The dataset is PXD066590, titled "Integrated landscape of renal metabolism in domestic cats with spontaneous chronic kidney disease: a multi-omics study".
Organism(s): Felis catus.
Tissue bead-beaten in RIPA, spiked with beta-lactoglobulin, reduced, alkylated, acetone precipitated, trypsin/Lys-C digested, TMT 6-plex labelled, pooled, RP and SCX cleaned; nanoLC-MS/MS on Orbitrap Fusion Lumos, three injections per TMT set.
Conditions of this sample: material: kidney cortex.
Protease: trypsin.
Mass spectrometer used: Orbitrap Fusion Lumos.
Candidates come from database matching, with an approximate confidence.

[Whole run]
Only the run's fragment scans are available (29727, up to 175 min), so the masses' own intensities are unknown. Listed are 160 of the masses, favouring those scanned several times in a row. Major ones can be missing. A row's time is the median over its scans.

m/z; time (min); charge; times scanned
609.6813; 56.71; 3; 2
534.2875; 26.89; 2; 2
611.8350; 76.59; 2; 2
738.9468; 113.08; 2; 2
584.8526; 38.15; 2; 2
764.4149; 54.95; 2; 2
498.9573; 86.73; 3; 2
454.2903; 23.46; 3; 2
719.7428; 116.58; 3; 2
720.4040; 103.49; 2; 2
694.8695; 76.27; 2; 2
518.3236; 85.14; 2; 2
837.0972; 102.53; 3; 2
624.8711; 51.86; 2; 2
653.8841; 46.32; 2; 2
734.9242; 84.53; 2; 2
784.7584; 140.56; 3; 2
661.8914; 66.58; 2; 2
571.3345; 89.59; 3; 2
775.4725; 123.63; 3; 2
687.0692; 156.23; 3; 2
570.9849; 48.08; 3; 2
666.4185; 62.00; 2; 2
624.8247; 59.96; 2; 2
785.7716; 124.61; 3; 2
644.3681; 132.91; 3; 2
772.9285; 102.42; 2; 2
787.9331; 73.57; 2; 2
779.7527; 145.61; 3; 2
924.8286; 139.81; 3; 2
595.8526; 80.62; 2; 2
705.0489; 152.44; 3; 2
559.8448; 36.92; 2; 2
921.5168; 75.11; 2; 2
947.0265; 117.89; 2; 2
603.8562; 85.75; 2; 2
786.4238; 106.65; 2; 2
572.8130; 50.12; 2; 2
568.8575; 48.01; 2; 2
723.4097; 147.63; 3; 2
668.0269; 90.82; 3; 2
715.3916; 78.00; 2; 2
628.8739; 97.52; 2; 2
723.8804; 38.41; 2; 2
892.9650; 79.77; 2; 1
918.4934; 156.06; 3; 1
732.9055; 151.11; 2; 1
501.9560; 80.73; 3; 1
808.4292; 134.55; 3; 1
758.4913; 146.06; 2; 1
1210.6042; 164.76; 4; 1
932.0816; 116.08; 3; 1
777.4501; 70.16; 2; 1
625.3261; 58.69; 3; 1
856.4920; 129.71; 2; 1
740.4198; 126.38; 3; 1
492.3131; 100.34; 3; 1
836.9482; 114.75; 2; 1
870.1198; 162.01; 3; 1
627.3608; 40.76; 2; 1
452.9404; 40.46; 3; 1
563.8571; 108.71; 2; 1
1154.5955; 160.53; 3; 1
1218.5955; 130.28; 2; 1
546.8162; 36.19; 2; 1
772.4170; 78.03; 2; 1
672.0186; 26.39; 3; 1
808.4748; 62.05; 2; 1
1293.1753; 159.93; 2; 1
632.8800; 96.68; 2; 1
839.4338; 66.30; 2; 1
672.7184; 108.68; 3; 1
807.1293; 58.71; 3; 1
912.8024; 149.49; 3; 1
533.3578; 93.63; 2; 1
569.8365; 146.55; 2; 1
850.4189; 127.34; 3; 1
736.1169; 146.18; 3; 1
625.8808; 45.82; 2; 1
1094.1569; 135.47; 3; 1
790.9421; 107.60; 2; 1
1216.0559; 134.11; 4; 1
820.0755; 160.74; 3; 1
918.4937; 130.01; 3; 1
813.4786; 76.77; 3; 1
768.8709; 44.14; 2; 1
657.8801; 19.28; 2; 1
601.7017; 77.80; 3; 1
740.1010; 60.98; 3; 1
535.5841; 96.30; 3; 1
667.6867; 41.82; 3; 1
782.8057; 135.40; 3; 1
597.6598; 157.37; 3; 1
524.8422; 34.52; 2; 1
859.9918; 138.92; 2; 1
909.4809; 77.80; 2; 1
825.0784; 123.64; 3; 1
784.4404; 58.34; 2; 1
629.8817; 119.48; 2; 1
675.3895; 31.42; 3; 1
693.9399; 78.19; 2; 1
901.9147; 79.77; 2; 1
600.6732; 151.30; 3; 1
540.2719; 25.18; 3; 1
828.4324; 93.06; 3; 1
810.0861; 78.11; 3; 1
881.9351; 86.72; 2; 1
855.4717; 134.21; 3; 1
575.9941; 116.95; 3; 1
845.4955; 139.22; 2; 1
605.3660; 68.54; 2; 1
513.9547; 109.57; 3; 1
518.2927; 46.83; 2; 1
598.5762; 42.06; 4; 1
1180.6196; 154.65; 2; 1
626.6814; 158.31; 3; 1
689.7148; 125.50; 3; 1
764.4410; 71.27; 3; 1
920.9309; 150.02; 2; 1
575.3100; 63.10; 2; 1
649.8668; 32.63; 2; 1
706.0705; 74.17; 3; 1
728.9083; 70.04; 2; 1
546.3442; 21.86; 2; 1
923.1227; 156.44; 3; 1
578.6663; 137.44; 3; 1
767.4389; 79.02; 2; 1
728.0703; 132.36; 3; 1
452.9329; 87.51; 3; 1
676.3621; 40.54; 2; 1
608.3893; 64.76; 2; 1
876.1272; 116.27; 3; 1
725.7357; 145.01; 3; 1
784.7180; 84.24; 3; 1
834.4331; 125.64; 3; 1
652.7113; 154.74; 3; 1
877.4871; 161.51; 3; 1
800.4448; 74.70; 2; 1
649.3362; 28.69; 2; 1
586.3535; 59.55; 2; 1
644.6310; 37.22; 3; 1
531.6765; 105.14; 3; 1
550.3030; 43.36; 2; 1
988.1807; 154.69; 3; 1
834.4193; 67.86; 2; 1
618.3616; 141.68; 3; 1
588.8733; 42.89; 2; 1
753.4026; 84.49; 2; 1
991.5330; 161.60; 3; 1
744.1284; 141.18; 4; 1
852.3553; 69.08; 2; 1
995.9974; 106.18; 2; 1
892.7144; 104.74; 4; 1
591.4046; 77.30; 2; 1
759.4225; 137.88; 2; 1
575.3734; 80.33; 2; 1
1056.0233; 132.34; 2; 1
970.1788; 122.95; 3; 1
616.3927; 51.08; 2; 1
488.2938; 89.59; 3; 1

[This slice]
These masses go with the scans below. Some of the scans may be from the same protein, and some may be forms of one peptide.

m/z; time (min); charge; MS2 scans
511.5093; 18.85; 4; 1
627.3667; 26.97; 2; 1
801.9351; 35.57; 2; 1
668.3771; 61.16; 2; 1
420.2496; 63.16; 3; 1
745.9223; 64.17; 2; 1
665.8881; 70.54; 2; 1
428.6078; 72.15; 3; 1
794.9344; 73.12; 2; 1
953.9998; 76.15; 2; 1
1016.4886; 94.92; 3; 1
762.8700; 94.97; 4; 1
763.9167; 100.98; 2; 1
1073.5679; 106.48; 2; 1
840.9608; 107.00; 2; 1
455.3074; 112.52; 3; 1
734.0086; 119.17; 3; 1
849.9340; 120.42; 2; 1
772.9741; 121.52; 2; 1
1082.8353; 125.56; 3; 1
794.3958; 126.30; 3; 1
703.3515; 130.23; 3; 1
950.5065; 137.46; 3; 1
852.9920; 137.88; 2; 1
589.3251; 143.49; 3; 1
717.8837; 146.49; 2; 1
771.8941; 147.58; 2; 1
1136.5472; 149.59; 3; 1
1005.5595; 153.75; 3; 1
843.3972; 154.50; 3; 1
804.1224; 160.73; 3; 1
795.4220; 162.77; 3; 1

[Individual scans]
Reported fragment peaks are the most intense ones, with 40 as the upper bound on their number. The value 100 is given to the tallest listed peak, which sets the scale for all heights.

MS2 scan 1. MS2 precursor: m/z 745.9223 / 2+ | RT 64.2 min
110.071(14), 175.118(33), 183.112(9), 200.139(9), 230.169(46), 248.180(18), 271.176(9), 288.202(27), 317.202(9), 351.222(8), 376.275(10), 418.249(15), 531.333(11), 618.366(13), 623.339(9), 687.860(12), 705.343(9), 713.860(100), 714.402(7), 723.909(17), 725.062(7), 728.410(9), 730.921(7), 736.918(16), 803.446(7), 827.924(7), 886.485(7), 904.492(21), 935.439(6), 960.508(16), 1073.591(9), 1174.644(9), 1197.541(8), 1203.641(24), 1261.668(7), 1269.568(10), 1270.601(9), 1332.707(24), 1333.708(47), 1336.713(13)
Possible sequences:
1) (+229.16)-STLSQGTLGELR - 0.99
Source protein: Trans-1,2-dihydrobenzene-1,2-diol dehydrogenase (BAX, A0ABI7Y8B6)
Labelled peaks: 175.118 y_1 +R, 288.202 y_2 +L, 960.508 y_9, 1073.591 y_10 +L, 1174.644 y_11 +T, 317.202 b_1 +(+229.16)-S, 418.249 b_2 +T, 531.333 b_3 +L, 618.366 b_4 +S, 803.446 b_6 +QG, 904.492 b_7 +T, 1203.641 b_10 +LGE, 271.176 y_2-NH3, 728.410 b_5-H2O, 886.485 b_7-H2O, 736.918 p-H2O++, 230.169 tag ion

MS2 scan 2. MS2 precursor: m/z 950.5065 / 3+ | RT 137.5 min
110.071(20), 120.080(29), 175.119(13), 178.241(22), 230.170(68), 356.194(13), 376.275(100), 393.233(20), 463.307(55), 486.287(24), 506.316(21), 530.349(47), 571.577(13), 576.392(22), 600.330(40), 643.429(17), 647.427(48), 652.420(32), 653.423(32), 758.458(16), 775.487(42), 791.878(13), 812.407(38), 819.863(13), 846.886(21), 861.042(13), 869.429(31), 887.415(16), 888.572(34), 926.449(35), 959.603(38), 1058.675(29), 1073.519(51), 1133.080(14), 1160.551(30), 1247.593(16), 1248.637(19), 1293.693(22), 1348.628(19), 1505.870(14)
Possible sequences:
1) (+229.16)-QQNPN(+0.98)GGFSSTQDTVVALQALSK(+229.16) - 0.98
Source protein: Pregnancy zone protein-like (PZP, A0ABI7YCX2)
Labelled peaks: 376.275 y_1 +K(+229.16), 463.307 y_2 +S, 576.392 y_3 +L, 647.427 y_4 +A, 775.487 y_5 +Q, 888.572 y_6 +L, 959.603 y_7 +A, 1058.675 y_8 +V, 486.287 b_2 +(+229.16)-QQ, 600.330 b_3 +N, 812.407 b_5 +PN(+0.98), 869.429 b_6 +G, 926.449 b_7 +G, 1073.519 b_8 +F, 1160.551 b_9 +S, 1247.593 b_10 +S, 1348.628 b_11 +T, 758.458 y_5-NH3, 120.080 immonium F, 230.170 tag ion

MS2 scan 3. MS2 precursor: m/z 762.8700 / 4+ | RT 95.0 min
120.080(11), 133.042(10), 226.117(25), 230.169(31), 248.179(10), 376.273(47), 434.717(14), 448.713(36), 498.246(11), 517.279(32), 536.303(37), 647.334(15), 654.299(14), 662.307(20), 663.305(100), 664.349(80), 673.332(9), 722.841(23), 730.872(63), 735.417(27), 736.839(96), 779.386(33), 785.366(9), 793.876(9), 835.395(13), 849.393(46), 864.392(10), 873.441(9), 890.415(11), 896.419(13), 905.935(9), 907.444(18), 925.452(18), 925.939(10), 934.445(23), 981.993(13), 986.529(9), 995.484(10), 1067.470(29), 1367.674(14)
Possible sequences:
1) (+229.16)-QGSC(+57.02)PHVNTDFPQLGLC(+57.02)QDQC(+57.02)K(+229.16) with an M+1 precursor - 0.99
Source protein: WAP four-disulfide core domain protein 2 (WFDC2, A0ABI8A4Y9)
Labelled peaks: 376.273 y_1 +K(+229.16), 536.303 y_2 +C(+57.02), 779.386 y_4 +DQ, 907.444 y_5 +Q, 1067.470 y_6 +C(+57.02), 662.307 b_4, 896.419 b_6 +PH, 448.713 b_6++, 995.484 b_7 +V, 498.246 b_7++, 663.305 b_10++ +NTD, 736.839 b_11++ +F, 785.366 b_12++ +P, 849.393 b_13++ +Q, 905.935 b_14++ +L, 934.445 b_15++ +G, 647.334 y_3-NH3, 890.415 y_5-NH3, 654.299 b_10-H2O++, 925.939 b_15-NH3++, 226.117 int PQ, 120.080 immonium F, 133.042 immonium C(cam), 230.169 tag ion

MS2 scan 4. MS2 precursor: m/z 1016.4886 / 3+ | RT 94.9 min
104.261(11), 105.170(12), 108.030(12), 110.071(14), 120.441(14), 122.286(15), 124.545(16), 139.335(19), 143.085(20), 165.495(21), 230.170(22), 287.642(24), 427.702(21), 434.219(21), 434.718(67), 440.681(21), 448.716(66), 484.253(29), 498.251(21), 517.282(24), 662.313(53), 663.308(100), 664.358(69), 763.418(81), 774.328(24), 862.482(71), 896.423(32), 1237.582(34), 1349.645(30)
Possible sequences:
1) (+229.16)-QGSC(+57.02)PHVNTDFPQLGLC(+57.02)QDQC(+57.02)K(+229.16) - 0.90
Source protein: WAP four-disulfide core domain protein 2 (WFDC2, A0ABI8A4Y9)
Labelled peaks: 664.358 y_3 +QC(+57.02)K(+229.16), 1237.582 y_8, 662.313 b_4, 896.423 b_6 +PH, 448.716 b_6++, 498.251 b_7++ +V, 663.308 b_10++ +NTD, 110.071 immonium H, 230.170 tag ion

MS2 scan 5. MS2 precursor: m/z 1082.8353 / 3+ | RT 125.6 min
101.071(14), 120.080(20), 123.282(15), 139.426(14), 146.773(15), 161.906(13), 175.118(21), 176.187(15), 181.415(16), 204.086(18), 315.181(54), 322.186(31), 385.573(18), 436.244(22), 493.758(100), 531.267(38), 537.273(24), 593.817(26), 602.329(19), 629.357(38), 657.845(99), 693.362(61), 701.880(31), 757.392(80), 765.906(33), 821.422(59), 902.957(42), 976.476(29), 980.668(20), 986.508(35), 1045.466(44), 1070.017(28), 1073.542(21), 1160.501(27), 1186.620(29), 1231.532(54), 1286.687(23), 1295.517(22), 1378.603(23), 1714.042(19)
Possible sequences:
1) (+229.16)-RQDLEDSLQAQQYFADANEAESWM(+15.99)R - 0.99
Source protein: Spectrin alpha, non-erythrocytic 1 (SPTAN1, A0ABI8AFX9)
Labelled peaks: 175.118 y_1 +R, 1295.517 y_11, 629.357 b_3 +(+229.16)-RQD, 315.181 b_3++, 436.244 b_5++ +LE, 986.508 b_6 +D, 493.758 b_6++, 1073.542 b_7 +S, 537.273 b_7++, 1186.620 b_8 +L, 593.817 b_8++, 657.845 b_9++ +Q, 693.362 b_10++ +A, 757.392 b_11++ +Q, 821.422 b_12++ +Q, 902.957 b_13++ +Y, 976.476 b_14++ +F, 531.267 y_4-CH4SO, 1045.466 y_9-CH4SO, 1160.501 y_10-CH4SO, 1231.532 y_11-CH4SO, 1378.603 y_12-CH4SO, 101.071 immonium Q, 120.080 immonium F

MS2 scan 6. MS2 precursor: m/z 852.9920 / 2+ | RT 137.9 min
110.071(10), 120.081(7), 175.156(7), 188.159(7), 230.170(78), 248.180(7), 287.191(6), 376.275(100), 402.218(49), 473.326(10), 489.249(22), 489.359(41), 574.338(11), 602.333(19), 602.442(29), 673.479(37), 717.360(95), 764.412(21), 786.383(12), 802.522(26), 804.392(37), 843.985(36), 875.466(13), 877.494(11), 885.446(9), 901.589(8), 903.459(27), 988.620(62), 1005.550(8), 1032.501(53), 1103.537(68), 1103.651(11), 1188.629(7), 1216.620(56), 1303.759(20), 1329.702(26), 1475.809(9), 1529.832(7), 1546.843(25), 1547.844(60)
Possible sequences:
1) (+229.16)-GDSLDSVEALIK(+229.16) - 0.50
2) (+229.16)-GDSLDSVEALLK(+229.16) - 0.50
Source protein: Spectrin alpha, non-erythrocytic 1 (SPTAN1, A0ABI8AFX9)
Labelled peaks, assuming the first: 376.275 y_1 +K(+229.16), 489.359 y_2 +I, 602.442 y_3 +L, 673.479 y_4 +A, 802.522 y_5 +E, 901.589 y_6 +V, 988.620 y_7 +S, 1103.651 y_8 +D, 1303.759 y_10 +SL, 287.191 b_1 +(+229.16)-G, 402.218 b_2 +D, 489.249 b_3 +S, 602.333 b_4 +L, 717.360 b_5 +D, 804.392 b_6 +S, 903.459 b_7 +V, 1032.501 b_8 +E, 1103.537 b_9 +A, 1216.620 b_10 +L, 1329.702 b_11 +I, 786.383 b_6-H2O, 885.446 b_7-H2O, 574.338 a_4, 875.466 a_7, 1188.629 a_10, 843.985 p-H2O++, 230.170 tag ion

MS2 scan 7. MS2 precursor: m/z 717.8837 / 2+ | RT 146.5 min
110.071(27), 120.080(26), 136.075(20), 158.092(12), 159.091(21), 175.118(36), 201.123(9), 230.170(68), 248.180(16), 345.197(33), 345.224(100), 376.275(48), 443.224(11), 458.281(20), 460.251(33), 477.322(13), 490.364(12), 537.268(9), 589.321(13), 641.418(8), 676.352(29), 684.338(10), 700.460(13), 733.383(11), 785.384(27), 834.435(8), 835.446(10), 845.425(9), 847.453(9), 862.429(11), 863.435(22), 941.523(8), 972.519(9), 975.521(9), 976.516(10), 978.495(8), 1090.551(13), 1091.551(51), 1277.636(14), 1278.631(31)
Possible sequences:
1) (+229.16)-DLMSWIN(+0.98)GIR - 0.99
Source protein: Spectrin alpha, non-erythrocytic 1 (SPTAN1, A0ABI8AFX9)
Labelled peaks: 175.118 y_1 +R, 345.224 y_3 +GI, 460.251 y_4 +N(+0.98), 345.197 b_1 +(+229.16)-D, 458.281 b_2 +L, 589.321 b_3 +M, 676.352 b_4 +S, 862.429 b_5 +W, 975.521 b_6 +I, 1090.551 b_7 +N(+0.98), 158.092 y_1-NH3, 443.224 y_4-NH3, 834.435 a_5, 159.091 immonium W, 230.170 tag ion, 976.516 b_6 M+1

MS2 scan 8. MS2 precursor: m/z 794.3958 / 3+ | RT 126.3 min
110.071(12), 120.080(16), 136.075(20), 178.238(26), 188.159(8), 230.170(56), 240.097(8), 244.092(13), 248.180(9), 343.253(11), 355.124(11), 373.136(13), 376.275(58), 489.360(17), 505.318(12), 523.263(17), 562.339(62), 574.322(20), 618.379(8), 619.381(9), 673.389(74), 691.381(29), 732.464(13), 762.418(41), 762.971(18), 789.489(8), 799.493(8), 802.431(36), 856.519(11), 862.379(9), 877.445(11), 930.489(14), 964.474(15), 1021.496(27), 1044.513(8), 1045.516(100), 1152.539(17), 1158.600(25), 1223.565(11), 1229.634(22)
Possible sequences:
1) (+229.16)-LC(+57.02)AVEQDLAMGSDAEGEK(+229.16) - 0.99
Source protein: Syntaxin binding protein 2 (STXBP2, A0ABI8ABW8)
Labelled peaks: 376.275 y_1 +K(+229.16), 505.318 y_2 +E, 562.339 y_3 +G, 691.381 y_4 +E, 762.418 y_5 +A, 877.445 y_6 +D, 964.474 y_7 +S, 1021.496 y_8 +G, 1152.539 y_9 +M, 1223.565 y_10 +A, 343.253 b_1 +(+229.16)-L, 574.322 b_3 +C(+57.02)A, 673.389 b_4 +V, 802.431 b_5 +E, 930.489 b_6 +Q, 1045.516 b_7 +D, 1158.600 b_8 +L, 1229.634 b_9 +A, 244.092 int QD, 355.124 int EQD-H2O, 373.136 int EQD, 230.170 tag ion

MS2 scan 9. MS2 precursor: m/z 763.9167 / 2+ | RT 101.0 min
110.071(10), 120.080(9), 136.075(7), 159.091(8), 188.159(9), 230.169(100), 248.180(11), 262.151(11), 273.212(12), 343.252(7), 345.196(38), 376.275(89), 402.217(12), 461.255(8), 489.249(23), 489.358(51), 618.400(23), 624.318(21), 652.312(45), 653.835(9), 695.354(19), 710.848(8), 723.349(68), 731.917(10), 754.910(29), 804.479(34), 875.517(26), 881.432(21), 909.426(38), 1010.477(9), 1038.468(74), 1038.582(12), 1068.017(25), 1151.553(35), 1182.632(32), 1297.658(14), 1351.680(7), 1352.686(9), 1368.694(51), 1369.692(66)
Possible sequences:
1) (+229.16)-DGSYAWEIK(+229.16) - 0.99
Source protein: LRP chaperone MESD (MESD, A0ABI7ZV12)
Labelled peaks: 376.275 y_1 +K(+229.16), 489.358 y_2 +I, 618.400 y_3 +E, 804.479 y_4 +W, 875.517 y_5 +A, 1038.582 y_6 +Y, 1182.632 y_8 +GS, 345.196 b_1 +(+229.16)-D, 402.217 b_2 +G, 489.249 b_3 +S, 652.312 b_4 +Y, 723.349 b_5 +A, 909.426 b_6 +W, 1038.468 b_7 +E, 1151.553 b_8 +I, 461.255 a_3, 624.318 a_4, 695.354 a_5, 881.432 a_6, 1010.477 a_7, 754.910 p-H2O++, 136.075 immonium Y, 159.091 immonium W, 230.169 tag ion

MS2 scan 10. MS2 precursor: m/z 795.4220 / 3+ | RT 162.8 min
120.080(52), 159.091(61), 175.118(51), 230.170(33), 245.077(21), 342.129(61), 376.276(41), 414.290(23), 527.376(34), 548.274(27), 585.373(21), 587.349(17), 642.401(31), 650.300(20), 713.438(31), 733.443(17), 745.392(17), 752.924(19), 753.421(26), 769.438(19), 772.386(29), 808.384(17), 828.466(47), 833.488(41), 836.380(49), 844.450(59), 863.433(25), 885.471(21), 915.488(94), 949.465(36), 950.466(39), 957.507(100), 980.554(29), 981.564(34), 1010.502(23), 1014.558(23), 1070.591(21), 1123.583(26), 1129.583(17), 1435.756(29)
Possible sequences:
1) (+229.16)-ALIN(+0.98)ADELANDVAGAEALLDR - 0.99
Source protein: Spectrin alpha, non-erythrocytic 1 (SPTAN1, A0ABI8AFX9)
Labelled peaks: 175.118 y_1 +R, 587.349 y_5, 844.450 y_8 +GAE, 915.488 y_9 +A, 1014.558 y_10 +V, 1129.583 y_11 +D, 414.290 b_2 +(+229.16)-AL, 527.376 b_3 +I, 642.401 b_4 +N(+0.98), 713.438 b_5 +A, 828.466 b_6 +D, 957.507 b_7 +E, 1070.591 b_8 +L, 245.077 int DE, 230.170 tag ion

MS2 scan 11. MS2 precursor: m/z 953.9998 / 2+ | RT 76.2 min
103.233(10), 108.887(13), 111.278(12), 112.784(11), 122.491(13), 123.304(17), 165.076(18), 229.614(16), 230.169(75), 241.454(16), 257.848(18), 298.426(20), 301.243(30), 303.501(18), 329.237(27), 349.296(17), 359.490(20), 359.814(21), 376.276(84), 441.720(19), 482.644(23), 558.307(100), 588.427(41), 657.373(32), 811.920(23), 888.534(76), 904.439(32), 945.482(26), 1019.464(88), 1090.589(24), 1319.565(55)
Possible sequences:
1) (+229.16)-VNDVC(+57.02)SN(+0.98)GQDLVK(+229.16) - 0.99
Source protein: Spectrin alpha, non-erythrocytic 1 (SPTAN1, A0ABI8AFX9)
Labelled peaks: 376.276 y_1 +K(+229.16), 588.427 y_3 +LV, 888.534 y_6 +GQD, 1090.589 y_8 +SN(+0.98), 329.237 b_1 +(+229.16)-V, 558.307 b_3 +ND, 657.373 b_4 +V, 904.439 b_6 +C(+57.02)S, 1019.464 b_7 +N(+0.98), 1319.565 b_10 +GQD, 301.243 a_1, 945.482 p-NH3++, 230.169 tag ion

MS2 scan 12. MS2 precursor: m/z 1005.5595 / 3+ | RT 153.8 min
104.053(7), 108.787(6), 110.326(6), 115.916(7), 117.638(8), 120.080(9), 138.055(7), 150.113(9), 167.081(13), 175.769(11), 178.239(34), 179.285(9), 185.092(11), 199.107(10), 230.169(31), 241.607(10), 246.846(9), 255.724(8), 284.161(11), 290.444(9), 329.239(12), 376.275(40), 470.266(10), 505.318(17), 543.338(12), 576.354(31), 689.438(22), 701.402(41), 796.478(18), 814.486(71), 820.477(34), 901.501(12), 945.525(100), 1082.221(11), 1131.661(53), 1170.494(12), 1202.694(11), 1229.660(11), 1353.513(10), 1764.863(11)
Possible sequences:
1) (+229.16)-VVDASIMPSVVSGNLNAPTIMIAEK(+229.16) - 0.99
Source protein: Choline dehydrogenase (CHDH, A0ABI7ZAN6)
Labelled peaks: 376.275 y_1 +K(+229.16), 505.318 y_2 +E, 576.354 y_3 +A, 689.438 y_4 +I, 820.477 y_5 +M, 1131.661 y_8 +PTI, 1202.694 y_9 +A, 329.239 b_1 +(+229.16)-V, 543.338 b_3 +VD, 701.402 b_5 +AS, 814.486 b_6 +I, 945.525 b_7 +M, 796.478 b_6-H2O, 167.081 int PS-H2O, 185.092 int PS, 199.107 int PT, 284.161 int PSV, 104.053 immonium M, 230.169 tag ion

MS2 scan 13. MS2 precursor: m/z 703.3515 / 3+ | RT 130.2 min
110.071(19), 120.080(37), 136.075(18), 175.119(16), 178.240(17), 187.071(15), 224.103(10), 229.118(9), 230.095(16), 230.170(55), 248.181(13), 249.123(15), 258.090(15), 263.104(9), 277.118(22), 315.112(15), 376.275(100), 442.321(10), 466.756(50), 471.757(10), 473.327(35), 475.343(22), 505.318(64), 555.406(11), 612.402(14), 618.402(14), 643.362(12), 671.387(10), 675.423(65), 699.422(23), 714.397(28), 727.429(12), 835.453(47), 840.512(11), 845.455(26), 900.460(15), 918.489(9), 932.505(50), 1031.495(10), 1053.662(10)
Possible sequences:
1) FEVGEGESLDLPC(+57.02)GLEK(+229.16) - 0.90
Source protein: peptidylprolyl isomerase (FKBP4, A0ABI7Z705)
Labelled peaks: 376.275 y_1 +K(+229.16), 505.318 y_2 +E, 618.402 y_3 +L, 675.423 y_4 +G, 835.453 y_5 +C(+57.02), 932.505 y_6 +P, 466.756 y_6++, 277.118 b_2 +FE, 249.123 a_2, 187.071 int GE, 229.118 int EV, 230.095 int PC(+57.02)-CO, 258.090 int PC(+57.02), 315.112 int PC(+57.02)G, 120.080 immonium F, 230.170 tag ion

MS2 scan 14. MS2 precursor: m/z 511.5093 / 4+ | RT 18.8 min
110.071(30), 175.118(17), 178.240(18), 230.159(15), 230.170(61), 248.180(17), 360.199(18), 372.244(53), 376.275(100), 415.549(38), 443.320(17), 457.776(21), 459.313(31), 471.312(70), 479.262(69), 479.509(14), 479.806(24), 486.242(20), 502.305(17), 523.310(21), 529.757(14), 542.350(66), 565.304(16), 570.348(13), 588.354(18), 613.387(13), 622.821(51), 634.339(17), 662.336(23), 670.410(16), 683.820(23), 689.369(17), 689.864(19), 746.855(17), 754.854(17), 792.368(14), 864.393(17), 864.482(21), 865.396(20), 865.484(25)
Possible sequences:
1) (+229.16)-AAVAAGNHHADM(+15.99)EM(+15.99)K(+229.16) - 0.99
Source protein: peptidylprolyl isomerase (FKBP4, A0ABI7Z705)
Labelled peaks: 376.275 y_1 +K(+229.16), 523.310 y_2 +M(+15.99), 372.244 b_2 +(+229.16)-AA, 471.312 b_3 +V, 542.350 b_4 +A, 613.387 b_5 +A, 670.410 b_6 +G, 565.304 b_10++, 622.821 b_11++ +D, 415.549 b_11+++, 459.313 y_2-CH4SO, 588.354 y_3-CH4SO, 634.339 y_3-H2O, 443.320 a_3, 110.071 immonium H, 230.170 tag ion

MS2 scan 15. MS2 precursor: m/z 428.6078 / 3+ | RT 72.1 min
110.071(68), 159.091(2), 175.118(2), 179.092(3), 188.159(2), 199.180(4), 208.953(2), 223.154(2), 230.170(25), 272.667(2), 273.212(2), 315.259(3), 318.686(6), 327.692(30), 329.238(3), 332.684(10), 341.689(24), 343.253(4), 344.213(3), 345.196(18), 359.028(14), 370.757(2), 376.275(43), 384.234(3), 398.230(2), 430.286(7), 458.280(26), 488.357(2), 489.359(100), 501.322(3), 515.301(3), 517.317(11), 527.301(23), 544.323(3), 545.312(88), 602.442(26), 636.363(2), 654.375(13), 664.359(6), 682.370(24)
Possible sequences:
1) (+229.16)-DLSHILK(+229.16) - 0.99
Source protein: Syntaxin binding protein 2 (STXBP2, A0ABI8ABW8)
Labelled peaks: 376.275 y_1 +K(+229.16), 489.359 y_2 +L, 602.442 y_3 +I, 345.196 b_1 +(+229.16)-D, 458.280 b_2 +L, 545.312 b_3 +S, 682.370 b_4 +H, 341.689 b_4++, 398.230 b_5++ +I, 527.301 b_3-H2O, 664.359 b_4-H2O, 332.684 b_4-H2O++, 430.286 a_2, 517.317 a_3, 654.375 a_4, 110.071 immonium H, 230.170 tag ion

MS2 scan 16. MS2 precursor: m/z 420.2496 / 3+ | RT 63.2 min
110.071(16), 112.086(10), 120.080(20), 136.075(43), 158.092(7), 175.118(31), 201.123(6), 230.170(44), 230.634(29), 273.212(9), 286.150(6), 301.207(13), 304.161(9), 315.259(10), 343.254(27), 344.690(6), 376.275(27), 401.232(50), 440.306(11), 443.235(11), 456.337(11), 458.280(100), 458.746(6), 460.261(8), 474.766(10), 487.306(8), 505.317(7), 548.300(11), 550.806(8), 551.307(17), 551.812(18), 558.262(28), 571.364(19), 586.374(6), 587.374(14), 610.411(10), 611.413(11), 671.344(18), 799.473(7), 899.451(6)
Possible sequences:
1) (+229.16)-LDILDRER - 0.99
Source protein: Spectrin alpha, non-erythrocytic 1 (SPTAN1, A0ABI8AFX9)
Labelled peaks: 175.118 y_1 +R, 304.161 y_2 +E, 460.261 y_3 +R, 230.634 y_3++, 344.690 y_5++ +LD, 401.232 y_6++ +I, 458.746 y_7++ +D, 343.254 b_1 +(+229.16)-L, 458.280 b_2 +D, 571.364 b_3 +I, 799.473 b_5 +LD, 158.092 y_1-NH3, 286.150 y_2-H2O, 443.235 y_3-NH3, 558.262 y_4-NH3, 671.344 y_5-NH3, 899.451 y_7-NH3, 315.259 a_1, 112.086 immonium R-NH3, 230.170 tag ion

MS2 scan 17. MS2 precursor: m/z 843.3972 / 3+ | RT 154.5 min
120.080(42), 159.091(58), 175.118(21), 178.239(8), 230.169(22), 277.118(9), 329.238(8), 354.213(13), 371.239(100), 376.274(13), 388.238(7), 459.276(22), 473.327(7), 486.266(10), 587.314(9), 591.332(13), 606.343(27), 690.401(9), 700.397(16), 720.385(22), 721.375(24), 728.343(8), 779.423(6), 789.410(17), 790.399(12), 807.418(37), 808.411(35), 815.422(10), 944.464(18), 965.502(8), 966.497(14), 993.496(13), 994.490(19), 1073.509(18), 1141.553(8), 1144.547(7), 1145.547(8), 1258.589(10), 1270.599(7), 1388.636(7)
Possible sequences: unassigned

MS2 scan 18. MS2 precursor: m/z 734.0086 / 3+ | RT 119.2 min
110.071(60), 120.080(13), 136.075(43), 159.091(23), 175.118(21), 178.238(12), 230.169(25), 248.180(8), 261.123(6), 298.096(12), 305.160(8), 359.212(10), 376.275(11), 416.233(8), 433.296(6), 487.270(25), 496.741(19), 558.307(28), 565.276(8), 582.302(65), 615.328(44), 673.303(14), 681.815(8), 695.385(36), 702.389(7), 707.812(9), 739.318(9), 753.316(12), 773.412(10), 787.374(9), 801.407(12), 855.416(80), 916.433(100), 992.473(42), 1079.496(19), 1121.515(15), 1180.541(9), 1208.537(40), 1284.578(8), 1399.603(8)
Possible sequences:
1) (+229.16)-EGAAGWDYEHC(+57.02)LPYFR - 0.99
Source protein: Choline dehydrogenase (CHDH, A0ABI7ZAN6)
Labelled peaks: 175.118 y_1 +R, 582.302 y_4 +PYF, 695.385 y_5 +L, 855.416 y_6 +C(+57.02), 992.473 y_7 +H, 496.741 y_7++, 1121.515 y_8 +E, 1284.578 y_9 +Y, 1399.603 y_10 +D, 359.212 b_1 +(+229.16)-E, 416.233 b_2 +G, 487.270 b_3 +A, 558.307 b_4 +A, 615.328 b_5 +G, 801.407 b_6 +W, 916.433 b_7 +D, 1079.496 b_8 +Y, 1208.537 b_9 +E, 673.303 b_10++ +H, 753.316 b_11++ +C(+57.02), 305.160 y_2-NH3, 565.276 y_4-NH3, 773.412 a_6, 1180.541 a_9, 261.123 int PY, 298.096 int HC(+57.02), 110.071 immonium H, 120.080 immonium F, 136.075 immonium Y, 159.091 immonium W, 230.169 tag ion

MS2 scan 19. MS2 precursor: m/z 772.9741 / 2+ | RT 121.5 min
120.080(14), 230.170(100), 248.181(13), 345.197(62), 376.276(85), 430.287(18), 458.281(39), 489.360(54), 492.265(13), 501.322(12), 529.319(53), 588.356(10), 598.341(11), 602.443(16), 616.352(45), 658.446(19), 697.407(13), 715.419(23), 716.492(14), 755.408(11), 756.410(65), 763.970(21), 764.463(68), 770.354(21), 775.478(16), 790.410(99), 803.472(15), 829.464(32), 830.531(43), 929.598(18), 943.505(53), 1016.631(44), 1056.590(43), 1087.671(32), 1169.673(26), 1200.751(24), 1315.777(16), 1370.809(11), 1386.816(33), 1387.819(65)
Possible sequences:
1) (+229.16)-DLASVNNLLK(+229.16) - 0.99
Source protein: Spectrin alpha, non-erythrocytic 1 (SPTAN1, A0ABI8AFX9)
Labelled peaks: 376.276 y_1 +K(+229.16), 489.360 y_2 +L, 602.443 y_3 +L, 716.492 y_4 +N, 830.531 y_5 +N, 929.598 y_6 +V, 1016.631 y_7 +S, 1087.671 y_8 +A, 1200.751 y_9 +L, 345.197 b_1 +(+229.16)-D, 458.281 b_2 +L, 529.319 b_3 +A, 616.352 b_4 +S, 715.419 b_5 +V, 829.464 b_6 +N, 943.505 b_7 +N, 1056.590 b_8 +L, 1169.673 b_9 +L, 598.341 b_4-H2O, 697.407 b_5-H2O, 430.287 a_2, 501.322 a_3, 588.356 a_4, 763.970 p-H2O++, 764.463 p-NH3++, 230.170 tag ion

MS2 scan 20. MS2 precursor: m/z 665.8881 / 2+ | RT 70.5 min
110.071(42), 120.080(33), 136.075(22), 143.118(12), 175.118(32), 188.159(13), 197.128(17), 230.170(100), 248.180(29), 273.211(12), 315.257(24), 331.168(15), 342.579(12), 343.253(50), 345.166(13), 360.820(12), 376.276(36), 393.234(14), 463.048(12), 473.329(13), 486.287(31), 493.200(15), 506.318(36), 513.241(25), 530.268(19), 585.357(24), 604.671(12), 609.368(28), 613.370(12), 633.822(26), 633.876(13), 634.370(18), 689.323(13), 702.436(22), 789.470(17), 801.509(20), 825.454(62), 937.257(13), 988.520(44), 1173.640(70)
Possible sequences:
1) (+229.16)-LYPVVPGNSR - 0.99
Source protein: Cytochrome P450 family 27 subfamily B member 1 (CYP27B1, A0ABI7XA42)
Labelled peaks: 175.118 y_1 +R, 530.268 y_5, 825.454 y_8 +PVV, 988.520 y_9 +Y, 343.253 b_1 +(+229.16)-L, 506.318 b_2 +Y, 702.436 b_4 +PV, 801.509 b_5 +V, 513.241 y_5-NH3, 585.357 b_3-H2O, 315.257 a_1, 136.075 immonium Y, 230.170 tag ion

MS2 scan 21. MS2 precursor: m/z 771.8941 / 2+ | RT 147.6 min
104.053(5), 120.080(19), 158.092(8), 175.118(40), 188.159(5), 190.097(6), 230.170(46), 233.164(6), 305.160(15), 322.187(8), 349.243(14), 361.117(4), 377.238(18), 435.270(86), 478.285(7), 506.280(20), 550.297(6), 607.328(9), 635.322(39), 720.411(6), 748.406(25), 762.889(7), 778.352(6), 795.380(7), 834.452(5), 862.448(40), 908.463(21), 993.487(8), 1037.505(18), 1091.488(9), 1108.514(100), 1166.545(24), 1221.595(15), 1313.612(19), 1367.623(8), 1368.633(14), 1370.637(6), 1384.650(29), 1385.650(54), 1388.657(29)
Possible sequences:
1) (+229.16)-FEELNMDLFR - 0.99
Source protein: 78 kDa glucose-regulated protein (HSPA5, A0ABI7ZXH2)
Labelled peaks: 175.118 y_1 +R, 322.187 y_2 +F, 435.270 y_3 +L, 550.297 y_4 +D, 795.380 y_6 +NM, 908.463 y_7 +L, 1037.505 y_8 +E, 1166.545 y_9 +E, 377.238 b_1 +(+229.16)-F, 506.280 b_2 +E, 635.322 b_3 +E, 748.406 b_4 +L, 862.448 b_5 +N, 993.487 b_6 +M, 1108.514 b_7 +D, 1221.595 b_8 +L, 158.092 y_1-NH3, 305.160 y_2-NH3, 778.352 y_6-NH3, 1091.488 b_7-NH3, 349.243 a_1, 478.285 a_2, 607.328 a_3, 720.411 a_4, 834.452 a_5, 762.889 p-H2O++, 361.117 int NMD, 104.053 immonium M, 120.080 immonium F, 230.170 tag ion

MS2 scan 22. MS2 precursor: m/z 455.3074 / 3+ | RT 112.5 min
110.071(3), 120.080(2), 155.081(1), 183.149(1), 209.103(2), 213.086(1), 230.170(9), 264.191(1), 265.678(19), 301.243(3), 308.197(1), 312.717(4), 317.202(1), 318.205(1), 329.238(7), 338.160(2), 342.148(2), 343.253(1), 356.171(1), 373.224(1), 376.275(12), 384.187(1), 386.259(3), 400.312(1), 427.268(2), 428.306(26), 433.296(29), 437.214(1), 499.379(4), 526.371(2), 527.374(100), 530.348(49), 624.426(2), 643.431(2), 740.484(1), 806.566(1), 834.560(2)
Possible sequences:
1) (+229.16)-VVVPPLPGK(+229.16) - 0.99
Source protein: Sorting nexin-3 (SNX3, A0ABI7VVL2)
Labelled peaks: 376.275 y_1 +K(+229.16), 433.296 y_2 +G, 530.348 y_3 +P, 265.678 y_3++, 643.431 y_4 +L, 740.484 y_5 +P, 329.238 b_1 +(+229.16)-V, 428.306 b_2 +V, 527.374 b_3 +V, 624.426 b_4 +P, 834.560 b_6 +PL, 301.243 a_1, 400.312 a_2, 499.379 a_3, 806.566 a_6, 155.081 int PG, 308.197 int PPL, 230.170 tag ion

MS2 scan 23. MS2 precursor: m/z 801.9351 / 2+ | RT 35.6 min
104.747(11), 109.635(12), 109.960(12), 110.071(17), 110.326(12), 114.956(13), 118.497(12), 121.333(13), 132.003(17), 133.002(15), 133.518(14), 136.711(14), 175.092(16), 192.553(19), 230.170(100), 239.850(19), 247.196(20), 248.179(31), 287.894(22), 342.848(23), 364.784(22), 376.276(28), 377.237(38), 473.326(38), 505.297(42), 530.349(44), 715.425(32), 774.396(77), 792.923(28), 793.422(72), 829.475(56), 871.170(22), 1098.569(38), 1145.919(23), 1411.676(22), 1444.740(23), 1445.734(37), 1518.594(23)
Possible sequences:
1) (+229.16)-FQGPDNGQGPK(+229.16) - 0.99
Source protein: PITH domain-containing protein (TXNL1, A0ABI7YDP3)
Labelled peaks: 376.276 y_1 +K(+229.16), 473.326 y_2 +P, 530.349 y_3 +G, 715.425 y_5 +GQ, 829.475 y_6 +N, 1098.569 y_9 +GPD, 377.237 b_1 +(+229.16)-F, 505.297 b_2 +Q, 774.396 b_5 +GPD, 792.923 p-H2O++, 793.422 p-NH3++, 230.170 tag ion

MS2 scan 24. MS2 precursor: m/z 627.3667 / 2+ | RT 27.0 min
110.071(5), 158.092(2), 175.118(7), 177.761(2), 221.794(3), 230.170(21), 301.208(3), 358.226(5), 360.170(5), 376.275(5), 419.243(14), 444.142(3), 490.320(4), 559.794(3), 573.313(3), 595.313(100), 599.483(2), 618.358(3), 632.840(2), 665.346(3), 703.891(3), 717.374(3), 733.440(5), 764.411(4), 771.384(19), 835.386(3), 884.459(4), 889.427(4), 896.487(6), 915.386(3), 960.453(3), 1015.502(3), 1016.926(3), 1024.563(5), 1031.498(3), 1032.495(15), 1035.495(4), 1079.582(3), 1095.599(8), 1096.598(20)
Possible sequences:
1) (+229.16)-GAYGSVNK(+229.16) - 0.90
Source protein: mitogen-activated protein kinase kinase (MAP2K4, A0ABI8A3P4)
Labelled peaks: 376.275 y_1 +K(+229.16), 490.320 y_2 +N, 733.440 y_5 +GSV, 358.226 b_2 +(+229.16)-GA, 665.346 b_5 +YGS, 764.411 b_6 +V, 618.358 p-H2O++, 230.170 tag ion

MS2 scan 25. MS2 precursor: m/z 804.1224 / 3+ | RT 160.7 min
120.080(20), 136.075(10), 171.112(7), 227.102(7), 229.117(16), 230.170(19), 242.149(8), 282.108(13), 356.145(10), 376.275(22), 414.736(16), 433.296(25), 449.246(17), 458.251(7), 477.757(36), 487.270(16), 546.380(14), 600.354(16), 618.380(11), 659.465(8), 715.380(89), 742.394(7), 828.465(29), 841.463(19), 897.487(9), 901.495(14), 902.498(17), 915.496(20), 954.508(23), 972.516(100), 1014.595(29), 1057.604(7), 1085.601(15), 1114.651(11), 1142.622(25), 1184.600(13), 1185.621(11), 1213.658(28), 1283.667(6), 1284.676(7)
Possible sequences:
1) (+229.16)-YVYSVLDDVIPEEILGK(+229.16) - 0.99
Source protein: mitogen-activated protein kinase kinase (MAP2K4, A0ABI8A3P4)
Labelled peaks: 376.275 y_1 +K(+229.16), 433.296 y_2 +G, 546.380 y_3 +L, 659.465 y_4 +I, 1014.595 y_7 +PEE, 742.394 b_4, 841.463 b_5 +V, 1184.600 b_8 +LDD, 1283.667 b_9 +V, 136.075 immonium Y, 230.170 tag ion, 1284.676 b_9 M+1

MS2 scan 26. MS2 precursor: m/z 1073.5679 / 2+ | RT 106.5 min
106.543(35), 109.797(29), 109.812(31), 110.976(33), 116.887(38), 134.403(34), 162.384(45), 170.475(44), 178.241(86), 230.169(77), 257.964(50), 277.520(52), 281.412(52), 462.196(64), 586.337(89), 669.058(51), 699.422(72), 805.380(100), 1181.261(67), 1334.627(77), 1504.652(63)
Possible sequences:
1) (+229.16)-NLELLGGTVTNPGGSGTSSR - 0.60
Source protein: Syntaxin binding protein 2 (STXBP2, A0ABI8ABW8), if the peptide is right
Labelled peaks: 805.380 y_9, 1334.627 y_15, 586.337 b_3 +(+229.16)-NLE, 699.422 b_4 +L, 230.169 tag ion

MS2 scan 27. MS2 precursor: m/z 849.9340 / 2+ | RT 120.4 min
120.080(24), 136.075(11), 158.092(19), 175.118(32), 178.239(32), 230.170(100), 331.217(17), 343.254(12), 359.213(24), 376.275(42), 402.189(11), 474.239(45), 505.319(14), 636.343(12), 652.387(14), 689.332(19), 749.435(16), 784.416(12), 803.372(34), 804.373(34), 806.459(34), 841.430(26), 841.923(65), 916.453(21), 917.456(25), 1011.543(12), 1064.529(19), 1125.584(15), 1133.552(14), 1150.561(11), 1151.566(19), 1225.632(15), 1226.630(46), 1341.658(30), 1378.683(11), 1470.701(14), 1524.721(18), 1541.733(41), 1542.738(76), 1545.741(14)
Possible sequences:
1) (+229.16)-EDTNNLFSVQFR - 0.99
Source protein: Pitrilysin metalloproteinase 1 (PITRM1, A0ABI7Z466)
Labelled peaks: 175.118 y_1 +R, 636.343 y_5, 1225.632 y_10, 359.213 b_1 +(+229.16)-E, 474.239 b_2 +D, 689.332 b_4 +TN, 803.372 b_5 +N, 916.453 b_6 +L, 1150.561 b_8 +FS, 158.092 y_1-NH3, 331.217 a_1, 841.430 p-NH3++, 120.080 immonium F, 230.170 tag ion, 804.373 b_5 M+1

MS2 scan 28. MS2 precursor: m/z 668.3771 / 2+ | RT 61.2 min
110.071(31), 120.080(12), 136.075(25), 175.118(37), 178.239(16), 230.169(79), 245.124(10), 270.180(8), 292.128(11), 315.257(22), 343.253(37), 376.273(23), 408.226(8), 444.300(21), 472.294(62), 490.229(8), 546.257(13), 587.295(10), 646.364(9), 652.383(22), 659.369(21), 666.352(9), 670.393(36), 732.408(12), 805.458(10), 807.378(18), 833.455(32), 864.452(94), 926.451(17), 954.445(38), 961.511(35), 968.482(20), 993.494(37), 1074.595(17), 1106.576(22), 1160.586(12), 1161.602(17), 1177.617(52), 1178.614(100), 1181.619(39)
Possible sequences:
1) (+229.16)-LEPTYQLSR - 0.99
Source protein: Syntaxin binding protein 2 (STXBP2, A0ABI8ABW8)
Labelled peaks: 175.118 y_1 +R, 666.352 y_5, 864.452 y_7 +PT, 993.494 y_8 +E, 343.253 b_1 +(+229.16)-L, 472.294 b_2 +E, 670.393 b_4 +PT, 833.455 b_5 +Y, 961.511 b_6 +Q, 1074.595 b_7 +L, 245.124 y_2-NH3, 652.383 b_4-H2O, 315.257 a_1, 444.300 a_2, 805.458 a_5, 659.369 p-H2O++, 292.128 int YQ, 490.229 int PTYQ, 136.075 immonium Y, 230.169 tag ion

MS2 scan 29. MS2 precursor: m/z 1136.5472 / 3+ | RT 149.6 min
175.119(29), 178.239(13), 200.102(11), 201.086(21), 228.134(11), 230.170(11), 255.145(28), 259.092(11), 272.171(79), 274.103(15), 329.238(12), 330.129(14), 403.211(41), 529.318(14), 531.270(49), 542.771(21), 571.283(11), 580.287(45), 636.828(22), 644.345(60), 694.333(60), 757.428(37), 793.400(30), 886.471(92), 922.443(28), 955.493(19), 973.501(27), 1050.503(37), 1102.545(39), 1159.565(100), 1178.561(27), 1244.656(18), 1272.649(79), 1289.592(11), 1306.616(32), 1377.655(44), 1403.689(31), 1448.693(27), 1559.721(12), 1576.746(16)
Possible sequences:
1) (+229.16)-VAEDLESEGLMAEEVQAAQQQEVYGAMPR - 0.99
Source protein: Spectrin alpha, non-erythrocytic 1 (SPTAN1, A0ABI8AFX9)
Labelled peaks: 175.119 y_1 +R, 272.171 y_2 +P, 403.211 y_3 +M, 531.270 y_5 +GA, 694.333 y_6 +Y, 793.400 y_7 +V, 922.443 y_8 +E, 1050.503 y_9 +Q, 1178.561 y_10 +Q, 1306.616 y_11 +Q, 1377.655 y_12 +A, 1448.693 y_13 +A, 1576.746 y_14 +Q, 329.238 b_1 +(+229.16)-V, 529.318 b_3 +AE, 644.345 b_4 +D, 757.428 b_5 +L, 886.471 b_6 +E, 973.501 b_7 +S, 1102.545 b_8 +E, 1159.565 b_9 +G, 1272.649 b_10 +L, 1403.689 b_11 +M, 255.145 y_2-NH3, 1289.592 y_11-NH3, 1559.721 y_14-NH3, 955.493 b_7-H2O, 1244.656 a_10, 200.102 int QA, 201.086 int AE, 228.134 int VQ, 259.092 int EE, 274.103 int SEG, 330.129 int AEE, 230.170 tag ion

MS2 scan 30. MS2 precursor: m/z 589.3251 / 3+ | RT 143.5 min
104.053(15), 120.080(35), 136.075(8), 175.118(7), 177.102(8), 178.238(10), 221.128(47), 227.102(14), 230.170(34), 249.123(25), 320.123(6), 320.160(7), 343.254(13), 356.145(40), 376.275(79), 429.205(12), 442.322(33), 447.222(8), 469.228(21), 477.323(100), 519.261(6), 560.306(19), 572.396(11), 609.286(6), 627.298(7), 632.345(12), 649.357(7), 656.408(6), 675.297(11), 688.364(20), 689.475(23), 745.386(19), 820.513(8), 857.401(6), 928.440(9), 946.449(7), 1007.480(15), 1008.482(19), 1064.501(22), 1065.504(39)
Possible sequences:
1) TFAPEEISAMVLTK(+229.16) - 0.99
Source protein: 78 kDa glucose-regulated protein (HSPA5, A0ABI7ZXH2)
Labelled peaks: 376.275 y_1 +K(+229.16), 477.323 y_2 +T, 689.475 y_4 +VL, 820.513 y_5 +M, 249.123 b_2 +TF, 320.160 b_3 +A, 675.297 b_6 +PEE, 946.449 b_9 +ISA, 572.396 y_3-H2O, 857.401 b_8-H2O, 928.440 b_9-H2O, 221.128 a_2, 227.102 int PE, 356.145 int PEE, 469.228 int PEEI, 627.298 int PEEISA, 104.053 immonium M, 120.080 immonium F, 230.170 tag ion

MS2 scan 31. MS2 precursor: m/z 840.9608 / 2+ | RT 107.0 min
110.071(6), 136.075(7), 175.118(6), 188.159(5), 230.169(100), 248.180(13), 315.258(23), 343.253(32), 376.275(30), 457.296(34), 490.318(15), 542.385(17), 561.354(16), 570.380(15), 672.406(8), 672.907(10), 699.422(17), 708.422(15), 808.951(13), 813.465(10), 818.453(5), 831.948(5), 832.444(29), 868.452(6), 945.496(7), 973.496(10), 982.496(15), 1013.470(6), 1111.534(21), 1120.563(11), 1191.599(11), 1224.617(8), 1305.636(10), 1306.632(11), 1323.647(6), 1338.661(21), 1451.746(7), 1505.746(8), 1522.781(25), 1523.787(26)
Possible sequences:
1) (+229.16)-INIENC(+57.02)FANK(+229.16) - 0.99
Source protein: Pregnancy zone protein-like (PZP, A0ABI7YCX2)
Labelled peaks: 376.275 y_1 +K(+229.16), 490.318 y_2 +N, 561.354 y_3 +A, 708.422 y_4 +F, 868.452 y_5 +C(+57.02), 982.496 y_6 +N, 1111.534 y_7 +E, 1224.617 y_8 +I, 1338.661 y_9 +N, 343.253 b_1 +(+229.16)-I, 457.296 b_2 +N, 570.380 b_3 +I, 699.422 b_4 +E, 813.465 b_5 +N, 973.496 b_6 +C(+57.02), 1120.563 b_7 +F, 1191.599 b_8 +A, 1305.636 b_9 +N, 315.258 a_1, 542.385 a_3, 945.496 a_6, 831.948 p-H2O++, 832.444 p-NH3++, 230.169 tag ion, 1306.632 b_9 M+1

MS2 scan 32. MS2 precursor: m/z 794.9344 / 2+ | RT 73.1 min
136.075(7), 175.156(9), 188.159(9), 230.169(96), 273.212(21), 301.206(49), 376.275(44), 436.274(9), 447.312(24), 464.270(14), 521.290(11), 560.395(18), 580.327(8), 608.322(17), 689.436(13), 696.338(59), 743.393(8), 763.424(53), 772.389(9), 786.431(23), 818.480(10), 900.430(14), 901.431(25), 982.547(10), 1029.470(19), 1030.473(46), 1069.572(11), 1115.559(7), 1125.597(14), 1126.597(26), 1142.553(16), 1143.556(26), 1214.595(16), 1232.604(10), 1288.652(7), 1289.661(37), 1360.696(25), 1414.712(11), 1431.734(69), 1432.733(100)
Possible sequences:
1) (+229.16)-AYGSYEELAK(+229.16) - 0.99
Source protein: Trans-1,2-dihydrobenzene-1,2-diol dehydrogenase (BAX, A0ABI7Y8B6)
Labelled peaks: 376.275 y_1 +K(+229.16), 447.312 y_2 +A, 560.395 y_3 +L, 689.436 y_4 +E, 818.480 y_5 +E, 1125.597 y_8 +GSY, 1288.652 y_9 +Y, 301.206 b_1 +(+229.16)-A, 464.270 b_2 +Y, 521.290 b_3 +G, 608.322 b_4 +S, 900.430 b_6 +YE, 1029.470 b_7 +E, 1142.553 b_8 +L, 273.212 a_1, 436.274 a_2, 580.327 a_4, 136.075 immonium Y, 230.169 tag ion

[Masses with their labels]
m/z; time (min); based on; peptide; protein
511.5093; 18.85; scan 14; (+229.16)-AAVAAGNHHADM(+15.99)EM(+15.99)K(+229.16); FKBP4
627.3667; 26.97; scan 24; (+229.16)-GAYGSVNK(+229.16); MAP2K4
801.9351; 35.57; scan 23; (+229.16)-FQGPDNGQGPK(+229.16); TXNL1
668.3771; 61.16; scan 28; (+229.16)-LEPTYQLSR; STXBP2
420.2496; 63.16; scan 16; (+229.16)-LDILDRER; SPTAN1
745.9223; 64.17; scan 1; (+229.16)-STLSQGTLGELR; BAX
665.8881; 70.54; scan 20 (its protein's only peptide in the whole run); (+229.16)-LYPVVPGNSR; CYP27B1 (rests on one peptide)
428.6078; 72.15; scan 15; (+229.16)-DLSHILK(+229.16); STXBP2
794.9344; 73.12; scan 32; (+229.16)-AYGSYEELAK(+229.16); BAX
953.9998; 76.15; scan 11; (+229.16)-VNDVC(+57.02)SN(+0.98)GQDLVK(+229.16); SPTAN1
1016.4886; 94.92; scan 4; (+229.16)-QGSC(+57.02)PHVNTDFPQLGLC(+57.02)QDQC(+57.02)K(+229.16); WFDC2
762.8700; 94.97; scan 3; (+229.16)-QGSC(+57.02)PHVNTDFPQLGLC(+57.02)QDQC(+57.02)K(+229.16) with an M+1 precursor; WFDC2
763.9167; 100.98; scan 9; (+229.16)-DGSYAWEIK(+229.16); MESD
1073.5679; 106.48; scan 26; (+229.16)-NLELLGGTVTNPGGSGTSSR (uncertain); STXBP2, if the peptide is right
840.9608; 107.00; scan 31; (+229.16)-INIENC(+57.02)FANK(+229.16); PZP
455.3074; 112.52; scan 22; (+229.16)-VVVPPLPGK(+229.16); SNX3
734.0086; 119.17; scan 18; (+229.16)-EGAAGWDYEHC(+57.02)LPYFR; CHDH
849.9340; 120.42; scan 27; (+229.16)-EDTNNLFSVQFR; PITRM1
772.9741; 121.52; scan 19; (+229.16)-DLASVNNLLK(+229.16); SPTAN1
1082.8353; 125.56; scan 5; (+229.16)-RQDLEDSLQAQQYFADANEAESWM(+15.99)R; SPTAN1
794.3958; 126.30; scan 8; (+229.16)-LC(+57.02)AVEQDLAMGSDAEGEK(+229.16); STXBP2
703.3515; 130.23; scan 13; FEVGEGESLDLPC(+57.02)GLEK(+229.16); FKBP4
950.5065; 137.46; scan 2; (+229.16)-QQNPN(+0.98)GGFSSTQDTVVALQALSK(+229.16); PZP
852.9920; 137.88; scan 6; (+229.16)-GDSLDSVEALIK(+229.16) (I or L uncertain); SPTAN1
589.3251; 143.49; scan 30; TFAPEEISAMVLTK(+229.16); HSPA5
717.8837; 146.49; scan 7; (+229.16)-DLMSWIN(+0.98)GIR; SPTAN1
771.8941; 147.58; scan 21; (+229.16)-FEELNMDLFR; HSPA5
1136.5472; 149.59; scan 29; (+229.16)-VAEDLESEGLMAEEVQAAQQQEVYGAMPR; SPTAN1
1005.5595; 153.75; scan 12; (+229.16)-VVDASIMPSVVSGNLNAPTIMIAEK(+229.16); CHDH
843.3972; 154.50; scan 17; unlabelled; -
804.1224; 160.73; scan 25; (+229.16)-YVYSVLDDVIPEEILGK(+229.16); MAP2K4
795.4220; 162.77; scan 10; (+229.16)-ALIN(+0.98)ADELANDVAGAEALLDR; SPTAN1

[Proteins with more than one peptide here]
- Scans 1 and 32: 2 peptides of Trans-1,2-dihydrobenzene-1,2-diol dehydrogenase (BAX, A0ABI7Y8B6). These scans cover residues 54-63 and 137-148 of its 335 residues.
- Scans 2 and 31: 2 peptides of Pregnancy zone protein-like (PZP, A0ABI7YCX2). These scans cover residues 556-565 and 1249-1271 of its 1485 residues.
- Scans 5, 6, 7, 10, 11, 16, 19 and 29: 8 peptides of Spectrin alpha, non-erythrocytic 1 (SPTAN1, A0ABI8AFX9). These scans cover residues 382-402, 496-507, 883-907, 1153-1181, 1350-1359, 1420-1427, 1689-1698 and 1926-1938 of its 2472 residues.
- Scans 8, 15 and 28: 3 peptides of Syntaxin binding protein 2 (STXBP2, A0ABI8ABW8). These scans cover residues 336-342, 375-392 and 477-485 of its 604 residues. Scan 26 may belong here too.
- Scans 12 and 18: 2 peptides of Choline dehydrogenase (CHDH, A0ABI7ZAN6). These scans cover residues 183-198 and 572-596 of its 624 residues.
- Scans 13 and 14: 2 peptides of peptidylprolyl isomerase (FKBP4, A0ABI7Z705). These scans cover residues 190-206 and 427-441 of its 464 residues.
- Scans 21 and 30: 2 peptides of 78 kDa glucose-regulated protein (HSPA5, A0ABI7ZXH2). These scans cover residues 139-152 and 327-336 of its 654 residues.
- Scans 24 and 25: 2 peptides of mitogen-activated protein kinase kinase (MAP2K4, A0ABI8A3P4). These scans cover residues 123-130 and 203-219 of its 411 residues.